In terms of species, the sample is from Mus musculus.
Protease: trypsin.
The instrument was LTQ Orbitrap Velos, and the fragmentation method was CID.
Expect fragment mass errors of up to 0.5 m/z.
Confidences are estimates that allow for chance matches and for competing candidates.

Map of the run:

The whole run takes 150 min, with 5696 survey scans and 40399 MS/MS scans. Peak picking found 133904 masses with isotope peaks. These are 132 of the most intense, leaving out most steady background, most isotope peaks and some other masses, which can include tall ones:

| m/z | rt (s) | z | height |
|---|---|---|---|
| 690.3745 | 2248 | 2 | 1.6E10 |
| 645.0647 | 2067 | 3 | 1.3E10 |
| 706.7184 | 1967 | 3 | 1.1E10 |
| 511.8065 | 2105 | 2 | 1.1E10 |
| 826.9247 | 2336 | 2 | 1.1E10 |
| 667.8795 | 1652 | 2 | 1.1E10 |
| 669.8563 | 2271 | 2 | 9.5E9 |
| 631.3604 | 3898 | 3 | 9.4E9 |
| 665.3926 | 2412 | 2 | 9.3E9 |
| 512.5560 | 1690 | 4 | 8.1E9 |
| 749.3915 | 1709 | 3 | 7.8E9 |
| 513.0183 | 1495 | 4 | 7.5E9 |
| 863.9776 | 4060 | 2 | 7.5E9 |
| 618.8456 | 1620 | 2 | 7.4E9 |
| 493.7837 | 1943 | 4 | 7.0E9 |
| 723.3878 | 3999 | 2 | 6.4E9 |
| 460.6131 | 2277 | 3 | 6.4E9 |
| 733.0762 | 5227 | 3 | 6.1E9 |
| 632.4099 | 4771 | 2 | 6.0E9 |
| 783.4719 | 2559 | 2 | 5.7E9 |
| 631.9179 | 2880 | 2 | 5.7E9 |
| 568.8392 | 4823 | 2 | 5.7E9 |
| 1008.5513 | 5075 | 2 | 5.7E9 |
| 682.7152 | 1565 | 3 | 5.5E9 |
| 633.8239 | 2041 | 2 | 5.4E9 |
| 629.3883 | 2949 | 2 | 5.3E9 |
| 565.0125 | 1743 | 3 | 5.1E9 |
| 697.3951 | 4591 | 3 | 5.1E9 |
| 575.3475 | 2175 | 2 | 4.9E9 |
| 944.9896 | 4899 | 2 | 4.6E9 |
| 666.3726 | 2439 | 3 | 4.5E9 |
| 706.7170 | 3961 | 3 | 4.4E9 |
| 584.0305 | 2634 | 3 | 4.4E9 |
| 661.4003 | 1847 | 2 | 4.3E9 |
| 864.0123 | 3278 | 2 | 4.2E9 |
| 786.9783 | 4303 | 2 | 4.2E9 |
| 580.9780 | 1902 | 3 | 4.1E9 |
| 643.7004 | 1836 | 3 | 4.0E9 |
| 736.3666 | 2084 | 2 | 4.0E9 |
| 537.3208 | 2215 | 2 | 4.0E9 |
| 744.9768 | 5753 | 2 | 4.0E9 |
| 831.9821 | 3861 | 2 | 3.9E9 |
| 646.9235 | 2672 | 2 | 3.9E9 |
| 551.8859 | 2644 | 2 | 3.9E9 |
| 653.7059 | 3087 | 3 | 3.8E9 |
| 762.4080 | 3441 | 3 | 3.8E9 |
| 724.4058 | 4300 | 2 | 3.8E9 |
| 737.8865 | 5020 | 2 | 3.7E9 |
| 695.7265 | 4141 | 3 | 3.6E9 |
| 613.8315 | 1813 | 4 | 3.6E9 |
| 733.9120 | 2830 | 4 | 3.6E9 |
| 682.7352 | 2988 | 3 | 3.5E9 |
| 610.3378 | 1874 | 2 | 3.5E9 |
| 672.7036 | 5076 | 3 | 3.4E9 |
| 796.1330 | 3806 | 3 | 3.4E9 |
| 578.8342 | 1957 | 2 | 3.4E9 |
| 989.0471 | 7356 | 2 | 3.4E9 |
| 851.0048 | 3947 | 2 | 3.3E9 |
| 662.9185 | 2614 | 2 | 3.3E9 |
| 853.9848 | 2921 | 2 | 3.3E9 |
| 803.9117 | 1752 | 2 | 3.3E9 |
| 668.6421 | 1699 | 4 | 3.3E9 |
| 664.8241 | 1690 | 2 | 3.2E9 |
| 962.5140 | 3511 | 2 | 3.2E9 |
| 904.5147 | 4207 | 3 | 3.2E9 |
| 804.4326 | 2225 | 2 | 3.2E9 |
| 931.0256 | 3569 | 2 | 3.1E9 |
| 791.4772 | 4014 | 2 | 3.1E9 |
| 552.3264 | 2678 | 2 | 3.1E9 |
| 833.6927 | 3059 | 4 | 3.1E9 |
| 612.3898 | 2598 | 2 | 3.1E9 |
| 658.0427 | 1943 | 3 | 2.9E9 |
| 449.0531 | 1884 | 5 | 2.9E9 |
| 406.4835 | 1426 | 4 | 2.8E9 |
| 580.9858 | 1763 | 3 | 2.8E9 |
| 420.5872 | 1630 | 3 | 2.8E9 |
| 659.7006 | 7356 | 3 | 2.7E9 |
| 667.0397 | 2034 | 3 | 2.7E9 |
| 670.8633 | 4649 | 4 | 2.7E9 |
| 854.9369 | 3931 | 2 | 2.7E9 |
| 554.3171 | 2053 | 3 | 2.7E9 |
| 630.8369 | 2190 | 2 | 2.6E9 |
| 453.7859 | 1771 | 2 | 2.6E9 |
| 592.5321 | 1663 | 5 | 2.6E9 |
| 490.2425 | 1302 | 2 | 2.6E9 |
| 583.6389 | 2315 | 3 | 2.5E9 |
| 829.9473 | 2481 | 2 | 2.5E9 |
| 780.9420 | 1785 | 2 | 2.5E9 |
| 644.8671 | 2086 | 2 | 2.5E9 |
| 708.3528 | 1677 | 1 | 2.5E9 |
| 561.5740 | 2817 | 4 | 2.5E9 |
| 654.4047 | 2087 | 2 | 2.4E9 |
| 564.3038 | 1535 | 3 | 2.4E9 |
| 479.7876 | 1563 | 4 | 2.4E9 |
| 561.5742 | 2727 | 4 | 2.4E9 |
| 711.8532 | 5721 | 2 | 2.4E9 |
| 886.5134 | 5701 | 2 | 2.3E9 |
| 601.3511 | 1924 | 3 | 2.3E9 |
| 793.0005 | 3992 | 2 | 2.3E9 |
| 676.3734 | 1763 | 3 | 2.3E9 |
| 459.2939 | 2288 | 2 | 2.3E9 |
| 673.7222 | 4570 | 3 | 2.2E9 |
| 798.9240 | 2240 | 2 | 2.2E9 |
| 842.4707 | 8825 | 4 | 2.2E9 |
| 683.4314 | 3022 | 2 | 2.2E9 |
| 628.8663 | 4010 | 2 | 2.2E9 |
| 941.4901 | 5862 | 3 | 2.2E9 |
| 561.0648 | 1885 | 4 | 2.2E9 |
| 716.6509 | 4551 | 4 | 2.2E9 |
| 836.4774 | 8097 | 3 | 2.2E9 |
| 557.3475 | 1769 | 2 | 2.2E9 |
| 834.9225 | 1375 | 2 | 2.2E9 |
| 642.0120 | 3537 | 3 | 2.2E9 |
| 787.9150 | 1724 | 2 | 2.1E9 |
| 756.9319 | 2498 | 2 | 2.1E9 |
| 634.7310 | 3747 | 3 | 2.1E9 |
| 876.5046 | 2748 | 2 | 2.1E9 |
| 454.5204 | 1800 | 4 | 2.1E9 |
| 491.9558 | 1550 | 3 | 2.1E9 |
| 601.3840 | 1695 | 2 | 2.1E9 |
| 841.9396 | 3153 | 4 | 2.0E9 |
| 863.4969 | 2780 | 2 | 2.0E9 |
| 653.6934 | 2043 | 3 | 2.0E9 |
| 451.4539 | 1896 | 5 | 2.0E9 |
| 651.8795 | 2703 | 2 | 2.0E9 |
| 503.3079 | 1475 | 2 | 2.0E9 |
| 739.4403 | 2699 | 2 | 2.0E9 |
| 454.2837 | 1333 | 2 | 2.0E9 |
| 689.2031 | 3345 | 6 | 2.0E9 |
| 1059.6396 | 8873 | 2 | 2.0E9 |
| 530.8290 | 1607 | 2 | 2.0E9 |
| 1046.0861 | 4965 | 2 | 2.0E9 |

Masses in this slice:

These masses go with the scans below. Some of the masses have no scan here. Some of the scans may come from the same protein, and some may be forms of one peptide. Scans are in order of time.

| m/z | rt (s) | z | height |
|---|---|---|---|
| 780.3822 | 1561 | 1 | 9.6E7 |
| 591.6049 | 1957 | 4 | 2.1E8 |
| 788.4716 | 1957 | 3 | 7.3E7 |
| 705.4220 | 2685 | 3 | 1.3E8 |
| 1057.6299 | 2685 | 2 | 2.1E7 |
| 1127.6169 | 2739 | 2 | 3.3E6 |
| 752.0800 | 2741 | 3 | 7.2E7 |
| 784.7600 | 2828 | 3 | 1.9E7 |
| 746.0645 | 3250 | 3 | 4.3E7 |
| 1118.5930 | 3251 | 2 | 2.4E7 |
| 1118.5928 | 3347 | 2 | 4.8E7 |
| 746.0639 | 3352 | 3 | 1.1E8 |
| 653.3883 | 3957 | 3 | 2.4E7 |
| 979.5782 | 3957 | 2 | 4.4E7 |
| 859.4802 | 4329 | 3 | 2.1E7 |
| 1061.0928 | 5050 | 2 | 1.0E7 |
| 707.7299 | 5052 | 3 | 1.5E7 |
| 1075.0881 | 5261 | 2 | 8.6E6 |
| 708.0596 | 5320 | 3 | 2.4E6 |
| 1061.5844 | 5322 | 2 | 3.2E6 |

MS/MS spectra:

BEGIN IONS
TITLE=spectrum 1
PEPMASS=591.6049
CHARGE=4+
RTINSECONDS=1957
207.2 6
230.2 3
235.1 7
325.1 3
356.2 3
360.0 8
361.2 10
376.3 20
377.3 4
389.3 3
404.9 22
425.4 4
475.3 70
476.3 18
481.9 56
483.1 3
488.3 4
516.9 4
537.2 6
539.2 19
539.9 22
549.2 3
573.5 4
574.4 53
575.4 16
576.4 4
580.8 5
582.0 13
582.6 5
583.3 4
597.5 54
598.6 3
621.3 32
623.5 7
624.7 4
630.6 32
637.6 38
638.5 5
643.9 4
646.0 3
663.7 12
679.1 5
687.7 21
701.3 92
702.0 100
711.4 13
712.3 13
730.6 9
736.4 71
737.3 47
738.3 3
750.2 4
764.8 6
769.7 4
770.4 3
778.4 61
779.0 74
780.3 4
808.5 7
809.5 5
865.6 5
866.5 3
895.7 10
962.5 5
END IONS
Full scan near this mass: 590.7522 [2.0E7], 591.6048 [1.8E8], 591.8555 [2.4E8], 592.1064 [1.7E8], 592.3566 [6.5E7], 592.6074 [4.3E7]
Ion assignments: 376.3 -> y1 +K(tmt), 475.3 -> y2 +V, 574.4 -> y3 +V, 711.4 -> y4 +H, 808.5 -> y5 +P, 404.9 -> y5++, 865.6 -> y6 +G, 962.5 -> y7 +P, 481.9 -> y7++, 643.9 -> y10++ +PVQ, 637.6 -> b6++, 701.3 -> b7++ +Q, 778.4 -> b9++ +PG, 895.7 -> b11++ +PH, 597.5 -> b11+++, 630.6 -> b12+++ +V, 663.7 -> b13+++ +V, 539.2 -> b2-H2O or b4++, 377.3 -> y1 isotope, 476.3 -> y2 isotope, 575.4 -> y3 isotope, 809.5 -> y5 isotope, 866.5 -> y6 isotope
Top hit: (tmt)-C(nem)VYK(tmt)PVQPGPHVVK(tmt), probability 99%
From: Filamin-B (Flnb, Q80X90)

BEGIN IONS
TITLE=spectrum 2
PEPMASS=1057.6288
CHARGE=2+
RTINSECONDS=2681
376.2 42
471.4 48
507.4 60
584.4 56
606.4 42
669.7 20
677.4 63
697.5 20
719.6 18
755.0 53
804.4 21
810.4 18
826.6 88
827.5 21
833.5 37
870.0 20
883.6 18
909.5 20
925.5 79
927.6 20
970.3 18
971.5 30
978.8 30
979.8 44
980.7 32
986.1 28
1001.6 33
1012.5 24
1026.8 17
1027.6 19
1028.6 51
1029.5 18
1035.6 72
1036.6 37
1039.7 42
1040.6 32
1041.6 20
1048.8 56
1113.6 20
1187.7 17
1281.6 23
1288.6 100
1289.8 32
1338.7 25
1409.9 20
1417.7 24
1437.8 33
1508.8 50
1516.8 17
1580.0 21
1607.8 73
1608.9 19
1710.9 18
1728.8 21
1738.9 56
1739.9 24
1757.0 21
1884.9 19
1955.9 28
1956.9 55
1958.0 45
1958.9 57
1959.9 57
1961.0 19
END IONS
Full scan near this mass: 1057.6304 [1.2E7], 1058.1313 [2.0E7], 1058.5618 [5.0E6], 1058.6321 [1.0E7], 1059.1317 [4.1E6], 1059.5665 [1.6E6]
Ion assignments: 376.2 -> y1 +K(tmt), 507.4 -> y2 +M, 606.4 -> y3 +V, 677.4 -> y4 +A, 833.5 -> y6 +GV, 1001.6 -> y8 +PA, 1187.7 -> y10 +EG, 1288.6 -> y11 +T, 1417.7 -> y12 +E, 1516.8 -> y13 +V, 1728.8 -> y15 +VL, 697.5 -> b4, 826.6 -> b5 +E, 927.6 -> b6 +T, 1113.6 -> b8 +EG, 1281.6 -> b10 +PA, 1338.7 -> b11 +G, 1437.8 -> b12 +V, 719.6 -> b12++, 1508.8 -> b13 +A, 755.0 -> b13++, 1607.8 -> b14 +V, 804.4 -> b14++, 1738.9 -> b15 +M, 870.0 -> b15++, 909.5 -> b6-H2O, 1039.7 -> b7-NH3, 1028.6 -> a7, 1580.0 -> a14, 1710.9 -> y15-H2O or a15, 1048.8 -> parent-H2O++, 827.5 -> b5 isotope, 1040.6 -> b7-NH3 isotope, 1289.8 -> y11 isotope, 1608.9 -> b14 isotope, 1739.9 -> b15 isotope
Top hit: (tmt)-RVLVETEGPAGVAVMK(tmt), probability 99%
From: Enoyl-CoA delta isomerase 1, mitochondrial (Eci1, P42125)

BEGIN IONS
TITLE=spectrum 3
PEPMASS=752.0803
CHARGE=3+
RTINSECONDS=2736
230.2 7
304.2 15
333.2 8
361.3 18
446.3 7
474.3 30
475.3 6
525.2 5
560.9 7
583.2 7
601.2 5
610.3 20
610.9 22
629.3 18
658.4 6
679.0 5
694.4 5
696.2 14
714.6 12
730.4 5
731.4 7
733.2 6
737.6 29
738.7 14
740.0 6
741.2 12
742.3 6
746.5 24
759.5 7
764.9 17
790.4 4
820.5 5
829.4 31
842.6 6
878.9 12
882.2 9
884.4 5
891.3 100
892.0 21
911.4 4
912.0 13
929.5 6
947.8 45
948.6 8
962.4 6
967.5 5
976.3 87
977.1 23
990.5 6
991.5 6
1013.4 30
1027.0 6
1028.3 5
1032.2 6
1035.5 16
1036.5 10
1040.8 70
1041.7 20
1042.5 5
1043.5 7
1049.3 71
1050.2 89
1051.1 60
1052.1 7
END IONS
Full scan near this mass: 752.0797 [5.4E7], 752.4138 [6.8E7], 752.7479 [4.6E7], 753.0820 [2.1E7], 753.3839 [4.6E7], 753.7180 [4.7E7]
Ion assignments: 304.2 -> y2 +ER, 790.4 -> y4 +K(tmt)E, 990.5 -> y6 +SI, 610.3 -> y8++ +TQ, 842.6 -> y12++, 891.3 -> y13++ +P, 947.8 -> y14++ +L, 361.3 -> b1 +(tmt)-M, 474.3 -> b2 +L, 658.4 -> b4 +PS, 759.5 -> b5 +T, 1035.5 -> b7 +FE, 912.0 -> b12++, 976.3 -> b13++ +E, 1040.8 -> b14++ +E, 333.2 -> a1, 446.3 -> a2, 746.5 -> parent-H2O+++, 475.3 -> b2 isotope, 1036.5 -> b7 isotope
Top hit: (tmt)-MLPSTFETQSIK(tmt)EER, probability 99%
From: Mitochondrial proton/calcium exchanger protein (Letm1, Q9Z2I0)

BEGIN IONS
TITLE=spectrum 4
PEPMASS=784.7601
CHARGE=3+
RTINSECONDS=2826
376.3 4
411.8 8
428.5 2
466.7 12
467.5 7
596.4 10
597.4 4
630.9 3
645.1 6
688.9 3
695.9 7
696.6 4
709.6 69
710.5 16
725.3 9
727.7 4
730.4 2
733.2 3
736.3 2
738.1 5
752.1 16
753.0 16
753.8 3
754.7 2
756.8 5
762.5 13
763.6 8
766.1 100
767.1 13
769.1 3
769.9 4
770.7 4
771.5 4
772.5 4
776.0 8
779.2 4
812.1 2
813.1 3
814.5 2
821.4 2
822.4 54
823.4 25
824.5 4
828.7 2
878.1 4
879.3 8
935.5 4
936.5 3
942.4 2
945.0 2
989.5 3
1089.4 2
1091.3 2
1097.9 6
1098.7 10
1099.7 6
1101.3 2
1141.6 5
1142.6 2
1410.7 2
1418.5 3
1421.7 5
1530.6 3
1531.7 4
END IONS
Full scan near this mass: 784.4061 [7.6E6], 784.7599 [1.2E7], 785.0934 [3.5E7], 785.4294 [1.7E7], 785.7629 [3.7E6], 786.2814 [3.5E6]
Ion assignments: 376.3 -> y1 +K(tmt), 596.4 -> y3 +GY, 725.3 -> y4 +E, 822.4 -> y5 +P, 411.8 -> y5++, 935.5 -> y6 +I, 466.7 -> b4++, 645.1 -> b6++ +C(nem)Q, 709.6 -> b7++ +E, 766.1 -> b8++ +I, 814.5 -> b9++ +P, 597.4 -> y3 isotope, 823.4 -> y5 isotope, 936.5 -> y6 isotope
Top hit: (tmt)-VK(tmt)MDC(nem)QEIPEGYK(tmt), probability 99%
From: Filamin-B (Flnb, Q80X90)

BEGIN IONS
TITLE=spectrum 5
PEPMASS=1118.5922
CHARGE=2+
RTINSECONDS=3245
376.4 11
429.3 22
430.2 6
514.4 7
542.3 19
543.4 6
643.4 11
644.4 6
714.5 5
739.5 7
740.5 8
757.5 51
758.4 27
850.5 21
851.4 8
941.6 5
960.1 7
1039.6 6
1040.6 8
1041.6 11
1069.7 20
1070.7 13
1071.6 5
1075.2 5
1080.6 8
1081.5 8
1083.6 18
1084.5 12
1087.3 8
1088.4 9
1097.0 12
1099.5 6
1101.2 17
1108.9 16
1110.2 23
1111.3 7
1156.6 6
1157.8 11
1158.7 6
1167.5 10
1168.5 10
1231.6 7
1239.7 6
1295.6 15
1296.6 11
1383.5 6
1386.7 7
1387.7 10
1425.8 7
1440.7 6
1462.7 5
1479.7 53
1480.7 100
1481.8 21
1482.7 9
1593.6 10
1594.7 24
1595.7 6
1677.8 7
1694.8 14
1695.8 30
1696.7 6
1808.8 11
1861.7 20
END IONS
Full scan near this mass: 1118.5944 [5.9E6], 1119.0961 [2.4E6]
Ion assignments: 376.4 -> y1 +K(tmt), 850.5 -> y4 +C(nem)FV, 1080.6 -> y6 +TE, 1167.5 -> y7 +S, 1295.6 -> y9 +GA, 1479.7 -> y11 +PS, 1694.8 -> y13 +TN, 429.3 -> b2 +(tmt)-AQ, 542.3 -> b3 +I, 643.4 -> b4 +T, 757.5 -> b5 +N, 941.6 -> b7 +PS, 1069.7 -> b9 +GA, 1156.6 -> b10 +S, 1386.7 -> b12 +TE, 1462.7 -> y11-NH3, 1677.8 -> y13-NH3, 739.5 -> b5-H2O, 740.5 -> b5-NH3, 1239.7 -> b11-H2O, 514.4 -> a3, 1041.6 -> a9, 430.2 -> b2 isotope, 543.4 -> b3 isotope, 758.4 -> b5 isotope, 851.4 -> y4 isotope, 1070.7 -> b9 isotope, 1296.6 -> y9 isotope
Top hit: (tmt)-AQITNPSGASTEC(nem)FVK(tmt), probability 99%
From: Filamin-B (Flnb, Q80X90)

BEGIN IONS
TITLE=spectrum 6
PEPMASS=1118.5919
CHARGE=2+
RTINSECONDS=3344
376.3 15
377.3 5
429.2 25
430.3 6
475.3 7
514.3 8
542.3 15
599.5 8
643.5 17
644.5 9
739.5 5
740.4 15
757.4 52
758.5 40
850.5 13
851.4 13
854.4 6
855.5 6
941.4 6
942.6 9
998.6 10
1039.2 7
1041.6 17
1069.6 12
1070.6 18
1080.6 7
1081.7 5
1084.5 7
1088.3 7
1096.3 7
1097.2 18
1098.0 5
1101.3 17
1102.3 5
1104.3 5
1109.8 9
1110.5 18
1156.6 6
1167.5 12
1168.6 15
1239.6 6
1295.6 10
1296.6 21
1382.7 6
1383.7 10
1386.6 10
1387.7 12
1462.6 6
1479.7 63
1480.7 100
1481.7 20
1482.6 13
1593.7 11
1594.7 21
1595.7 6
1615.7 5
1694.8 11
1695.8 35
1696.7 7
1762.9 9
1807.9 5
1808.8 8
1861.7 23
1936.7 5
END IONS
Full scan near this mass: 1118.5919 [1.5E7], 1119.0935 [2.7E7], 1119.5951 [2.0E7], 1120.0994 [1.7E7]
The same precursor as scan 5, but 2 min later. Recurring here: that scan's b12, y1, y4, y6, y7, y9, y11 and y13.
Ion assignments: 376.3 -> y1 +K(tmt), 475.3 -> y2 +V, 850.5 -> y4 +C(nem)F, 1080.6 -> y6 +TE, 1167.5 -> y7 +S, 1295.6 -> y9 +GA, 1382.7 -> y10 +S, 1479.7 -> y11 +P, 1593.7 -> y12 +N, 1694.8 -> y13 +T, 1807.9 -> y14 +I, 429.2 -> b2 +(tmt)-AQ, 542.3 -> b3 +I, 643.5 -> b4 +T, 757.4 -> b5 +N, 854.4 -> b6 +P, 941.4 -> b7 +S, 998.6 -> b8 +G, 1069.6 -> b9 +A, 1156.6 -> b10 +S, 1386.6 -> b12 +TE, 1462.6 -> y11-NH3, 739.5 -> b5-H2O, 740.4 -> b5-NH3, 1239.6 -> b11-H2O, 514.3 -> a3, 1041.6 -> a9, 1109.8 -> parent-H2O++, 1110.5 -> parent-NH3++, 377.3 -> y1 isotope, 430.3 -> b2 isotope, 644.5 -> b4 isotope, 1081.7 -> y6 isotope
Top hit: (tmt)-AQITNPSGASTEC(nem)FVK(tmt), probability 99%
From: Filamin-B (Flnb, Q80X90)

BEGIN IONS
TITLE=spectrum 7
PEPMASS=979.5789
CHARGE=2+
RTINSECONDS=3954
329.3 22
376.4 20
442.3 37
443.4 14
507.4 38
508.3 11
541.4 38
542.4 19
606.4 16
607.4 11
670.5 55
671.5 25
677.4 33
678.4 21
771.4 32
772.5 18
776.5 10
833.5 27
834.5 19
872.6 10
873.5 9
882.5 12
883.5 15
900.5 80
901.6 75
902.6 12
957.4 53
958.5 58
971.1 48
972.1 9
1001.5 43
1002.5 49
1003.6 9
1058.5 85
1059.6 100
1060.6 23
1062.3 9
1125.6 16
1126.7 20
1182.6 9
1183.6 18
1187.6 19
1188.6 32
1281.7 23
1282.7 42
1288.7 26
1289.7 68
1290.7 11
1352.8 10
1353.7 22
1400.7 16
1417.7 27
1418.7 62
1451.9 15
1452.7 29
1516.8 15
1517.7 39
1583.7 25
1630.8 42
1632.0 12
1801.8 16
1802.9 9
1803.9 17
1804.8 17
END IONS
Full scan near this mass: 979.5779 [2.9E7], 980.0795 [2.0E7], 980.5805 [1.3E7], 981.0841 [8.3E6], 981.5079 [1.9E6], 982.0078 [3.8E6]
Against scan 2, this peptide measures about 156.10 Da lighter. Shared peaks include scan 2's y3, y4, y6, y8, y10, y11, y12 and y13. Shifted by that mass: scan 2's b4 to 541.4 (b3 here), b5 to 670.5 (b4 here), b6 to 771.4 (b5 here), b8 to 957.4 (b7 here), b10 to 1125.6 (b9 here).
Ion assignments: 376.4 -> y1 +K(tmt), 507.4 -> y2 +M, 606.4 -> y3 +V, 677.4 -> y4 +A, 776.5 -> y5 +V, 833.5 -> y6 +G, 1001.5 -> y8 +PA, 1058.5 -> y9 +G, 1187.6 -> y10 +E, 1288.7 -> y11 +T, 1417.7 -> y12 +E, 1516.8 -> y13 +V, 329.3 -> b1 +(tmt)-V, 442.3 -> b2 +L, 541.4 -> b3 +V, 670.5 -> b4 +E, 771.4 -> b5 +T, 900.5 -> b6 +E, 957.4 -> b7 +G, 1125.6 -> b9 +PA, 1182.6 -> b10 +G, 1281.7 -> b11 +V, 1352.8 -> b12 +A, 1451.9 -> b13 +V, 1400.7 -> y12-NH3, 882.5 -> b6-H2O, 872.6 -> a6, 443.4 -> b2 isotope, 508.3 -> y2 isotope, 671.5 -> b4 isotope, 772.5 -> b5 isotope, 834.5 -> y6 isotope
Top hit: (tmt)-VLVETEGPAGVAVMK(tmt), probability 99%
From: Enoyl-CoA delta isomerase 1, mitochondrial (Eci1, P42125)

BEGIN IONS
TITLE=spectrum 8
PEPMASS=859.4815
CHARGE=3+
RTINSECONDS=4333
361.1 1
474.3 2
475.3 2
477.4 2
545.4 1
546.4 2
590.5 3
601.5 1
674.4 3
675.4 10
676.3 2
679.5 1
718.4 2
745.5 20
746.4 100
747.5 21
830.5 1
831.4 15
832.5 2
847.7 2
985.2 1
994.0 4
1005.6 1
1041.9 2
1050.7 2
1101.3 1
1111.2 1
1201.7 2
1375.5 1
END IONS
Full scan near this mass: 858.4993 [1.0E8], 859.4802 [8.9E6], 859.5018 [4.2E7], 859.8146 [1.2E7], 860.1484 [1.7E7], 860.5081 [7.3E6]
Ion assignments: 477.4 -> y2 +TK(tmt), 590.5 -> y3 +L, 1201.7 -> y9, 994.0 -> b15++, 1050.7 -> b16++ +L, 746.4 -> a6
Top hit: NLQTWMK(tmt)DEPVSTNLLTK(tmt), probability 90%
From: Aldehyde dehydrogenase family 3 member B2 (Aldh3b2, E9Q3E1) (or a close relative)

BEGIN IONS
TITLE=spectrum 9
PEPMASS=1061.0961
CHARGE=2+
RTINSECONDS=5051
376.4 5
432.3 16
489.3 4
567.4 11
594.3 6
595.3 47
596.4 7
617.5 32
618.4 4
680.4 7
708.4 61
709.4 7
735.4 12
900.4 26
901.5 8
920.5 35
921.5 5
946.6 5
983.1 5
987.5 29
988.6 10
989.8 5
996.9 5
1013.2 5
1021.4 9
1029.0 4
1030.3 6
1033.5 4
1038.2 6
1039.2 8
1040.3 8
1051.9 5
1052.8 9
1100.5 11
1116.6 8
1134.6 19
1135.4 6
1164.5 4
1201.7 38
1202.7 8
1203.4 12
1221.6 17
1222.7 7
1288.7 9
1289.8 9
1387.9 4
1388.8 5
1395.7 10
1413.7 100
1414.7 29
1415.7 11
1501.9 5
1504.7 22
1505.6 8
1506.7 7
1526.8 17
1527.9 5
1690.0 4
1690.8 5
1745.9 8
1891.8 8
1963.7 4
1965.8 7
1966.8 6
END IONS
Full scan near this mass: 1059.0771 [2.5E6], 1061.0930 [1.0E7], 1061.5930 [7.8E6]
Ion assignments: 376.4 -> y1 +K(tmt), 489.3 -> y2 +L, 617.5 -> y3 +Q, 900.4 -> y6 +PAD, 987.5 -> y7 +S, 1100.5 -> y8 +L, 1201.7 -> y9 +T, 1413.7 -> y11 +PD, 1526.8 -> y12 +L, 1690.0 -> y13 +Y, 432.3 -> b2 +(tmt)-AM, 595.3 -> b3 +Y, 708.4 -> b4 +L, 920.5 -> b6 +PD, 1021.4 -> b7 +T, 1134.6 -> b8 +L, 1221.6 -> b9 +S, 1504.7 -> b12 +PAD, 1745.9 -> b14 +QL, 1395.7 -> y11-H2O, 1116.6 -> b8-H2O, 1203.4 -> b9-H2O, 567.4 -> a3, 680.4 -> a4, 596.4 -> b3 isotope, 618.4 -> y3 isotope, 709.4 -> b4 isotope, 901.5 -> y6 isotope, 921.5 -> b6 isotope, 988.6 -> y7 isotope, 1135.4 -> b8 isotope, 1202.7 -> y9 isotope, 1222.7 -> b9 isotope, 1414.7 -> y11 isotope, 1505.6 -> b12 isotope, 1527.9 -> y12 isotope, 1690.8 -> y13 isotope
Top hit: (tmt)-AMYLPDTLSPADQLK(tmt), probability 99%
From: Mitochondrial proton/calcium exchanger protein (Letm1, Q9Z2I0)

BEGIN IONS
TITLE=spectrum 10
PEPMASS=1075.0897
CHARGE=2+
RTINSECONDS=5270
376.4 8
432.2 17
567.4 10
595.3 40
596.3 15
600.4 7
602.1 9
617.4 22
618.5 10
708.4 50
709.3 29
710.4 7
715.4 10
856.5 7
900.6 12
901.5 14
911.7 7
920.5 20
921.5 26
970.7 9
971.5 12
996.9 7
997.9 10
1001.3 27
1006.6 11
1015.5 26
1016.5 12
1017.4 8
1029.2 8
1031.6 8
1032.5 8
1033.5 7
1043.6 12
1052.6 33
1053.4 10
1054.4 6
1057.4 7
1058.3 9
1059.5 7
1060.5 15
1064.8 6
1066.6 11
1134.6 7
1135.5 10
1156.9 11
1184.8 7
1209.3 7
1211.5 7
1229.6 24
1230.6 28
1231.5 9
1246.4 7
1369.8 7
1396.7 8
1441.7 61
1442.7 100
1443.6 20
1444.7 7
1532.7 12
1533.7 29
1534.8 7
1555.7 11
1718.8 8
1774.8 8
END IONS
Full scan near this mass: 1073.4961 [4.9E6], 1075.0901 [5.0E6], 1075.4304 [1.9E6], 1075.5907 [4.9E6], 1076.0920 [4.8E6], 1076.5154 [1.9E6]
Compared with scan 9, the neutral mass is about 27.99 Da heavier. The peaks in common include that scan's b2, b3, b4, b6, b8, y1, y3 and y6. Shifted by that mass: that scan's b12 to 1532.7, y7 to 1015.5, y9 to 1229.6, y11 to 1441.7.
Ion assignments: 376.4 -> y1 +K(tmt), 617.4 -> y3 +QL, 900.6 -> y6 +PAD, 1015.5 -> y7 +S(fo), 1229.6 -> y9 +TL, 1441.7 -> y11 +PD, 432.2 -> b2 +(tmt)-AM, 595.3 -> b3 +Y, 708.4 -> b4 +L, 920.5 -> b6 +PD, 1134.6 -> b8 +TL, 1532.7 -> b12, 600.4 -> y3-NH3, 715.4 -> y4-NH3, 1211.5 -> y9-H2O, 567.4 -> a3, 596.3 -> b3 isotope, 618.5 -> y3 isotope, 709.3 -> b4 isotope, 1016.5 -> y7 isotope
Top hit: (tmt)-AMYLPDTLS(fo)PADQLK(tmt), probability 90%
From: Mitochondrial proton/calcium exchanger protein (Letm1, Q9Z2I0)

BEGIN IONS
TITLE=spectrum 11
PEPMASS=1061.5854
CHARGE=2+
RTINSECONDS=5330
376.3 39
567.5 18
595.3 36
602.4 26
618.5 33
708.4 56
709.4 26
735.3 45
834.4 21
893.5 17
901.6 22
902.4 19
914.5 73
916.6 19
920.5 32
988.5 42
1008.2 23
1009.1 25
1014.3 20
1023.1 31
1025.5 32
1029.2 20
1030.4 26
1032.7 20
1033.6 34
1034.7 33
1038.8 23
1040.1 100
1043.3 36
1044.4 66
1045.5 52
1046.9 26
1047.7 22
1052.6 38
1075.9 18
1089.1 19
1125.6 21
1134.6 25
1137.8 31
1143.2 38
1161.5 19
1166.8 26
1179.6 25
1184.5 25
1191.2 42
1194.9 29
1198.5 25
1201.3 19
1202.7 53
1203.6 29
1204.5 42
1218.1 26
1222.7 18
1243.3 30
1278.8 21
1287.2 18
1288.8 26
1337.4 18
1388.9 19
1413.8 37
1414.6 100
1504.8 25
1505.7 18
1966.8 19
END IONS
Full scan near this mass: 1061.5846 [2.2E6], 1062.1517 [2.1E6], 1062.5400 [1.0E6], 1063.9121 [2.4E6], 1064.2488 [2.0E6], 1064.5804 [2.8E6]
Against scan 9, this peptide measures about 0.98 Da heavier. Recurring here: scan 9's b3, b4, b6, b8, b12 and y1.
Ion assignments: 376.3 -> y1 +K(tmt), 618.5 -> y3 +Q(deam)L, 901.6 -> y6 +PAD, 988.5 -> y7 +S, 1202.7 -> y9 +TL, 1414.6 -> y11 +PD, 595.3 -> b3 +(tmt)-AMY, 708.4 -> b4 +L, 920.5 -> b6 +PD, 1134.6 -> b8 +TL, 1504.8 -> b12, 567.5 -> a3, 1052.6 -> parent-H2O++, 709.4 -> b4 isotope, 1505.7 -> b12 isotope
Top hit: (tmt)-AMYLPDTLSPADQ(deam)LK(tmt), probability 95%
From: Mitochondrial proton/calcium exchanger protein (Letm1, Q9Z2I0)

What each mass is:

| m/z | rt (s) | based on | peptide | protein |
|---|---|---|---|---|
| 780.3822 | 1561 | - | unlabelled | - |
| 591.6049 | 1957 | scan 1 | (tmt)-C(nem)VYK(tmt)PVQPGPHVVK(tmt) | Flnb |
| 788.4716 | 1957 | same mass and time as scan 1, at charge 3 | (tmt)-C(nem)VYK(tmt)PVQPGPHVVK(tmt) | Flnb |
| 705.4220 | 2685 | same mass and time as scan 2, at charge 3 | (tmt)-RVLVETEGPAGVAVMK(tmt) | Eci1 |
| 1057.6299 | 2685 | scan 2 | (tmt)-RVLVETEGPAGVAVMK(tmt) | Eci1 |
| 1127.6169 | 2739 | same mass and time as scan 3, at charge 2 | (tmt)-MLPSTFETQSIK(tmt)EER | Letm1 |
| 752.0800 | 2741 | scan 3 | (tmt)-MLPSTFETQSIK(tmt)EER | Letm1 |
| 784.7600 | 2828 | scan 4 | (tmt)-VK(tmt)MDC(nem)QEIPEGYK(tmt) | Flnb |
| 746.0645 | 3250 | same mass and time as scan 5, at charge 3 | (tmt)-AQITNPSGASTEC(nem)FVK(tmt) | Flnb |
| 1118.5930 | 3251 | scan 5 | (tmt)-AQITNPSGASTEC(nem)FVK(tmt) | Flnb |
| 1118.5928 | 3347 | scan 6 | (tmt)-AQITNPSGASTEC(nem)FVK(tmt) | Flnb |
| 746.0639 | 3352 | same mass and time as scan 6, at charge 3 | (tmt)-AQITNPSGASTEC(nem)FVK(tmt) | Flnb |
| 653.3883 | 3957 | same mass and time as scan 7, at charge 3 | (tmt)-VLVETEGPAGVAVMK(tmt) | Eci1 |
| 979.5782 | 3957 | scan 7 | (tmt)-VLVETEGPAGVAVMK(tmt) | Eci1 |
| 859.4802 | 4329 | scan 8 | NLQTWMK(tmt)DEPVSTNLLTK(tmt) | Aldh3b2 (or a close relative) |
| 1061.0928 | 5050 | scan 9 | (tmt)-AMYLPDTLSPADQLK(tmt) | Letm1 |
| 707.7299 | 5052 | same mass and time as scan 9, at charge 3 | (tmt)-AMYLPDTLSPADQLK(tmt) | Letm1 |
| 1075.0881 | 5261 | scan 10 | (tmt)-AMYLPDTLS(fo)PADQLK(tmt) | Letm1 |
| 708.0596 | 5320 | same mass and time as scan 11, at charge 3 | (tmt)-AMYLPDTLSPADQ(deam)LK(tmt) | Letm1 |
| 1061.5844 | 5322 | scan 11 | (tmt)-AMYLPDTLSPADQ(deam)LK(tmt) | Letm1 |

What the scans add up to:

- Scans 1, 4, 5 and 6: 3 peptides of Filamin-B (Flnb, Q80X90). These scans cover residues 416-429, 1268-1283 and 2427-2439 of its 2602 residues.
- Scans 2 and 7: 2 peptides of Enoyl-CoA delta isomerase 1, mitochondrial (Eci1, P42125). These scans cover residues 33-48 of its 289 residues.
- Scans 3, 9, 10 and 11: 2 peptides of Mitochondrial proton/calcium exchanger protein (Letm1, Q9Z2I0). These scans cover residues 234-248 and 419-433 of its 738 residues.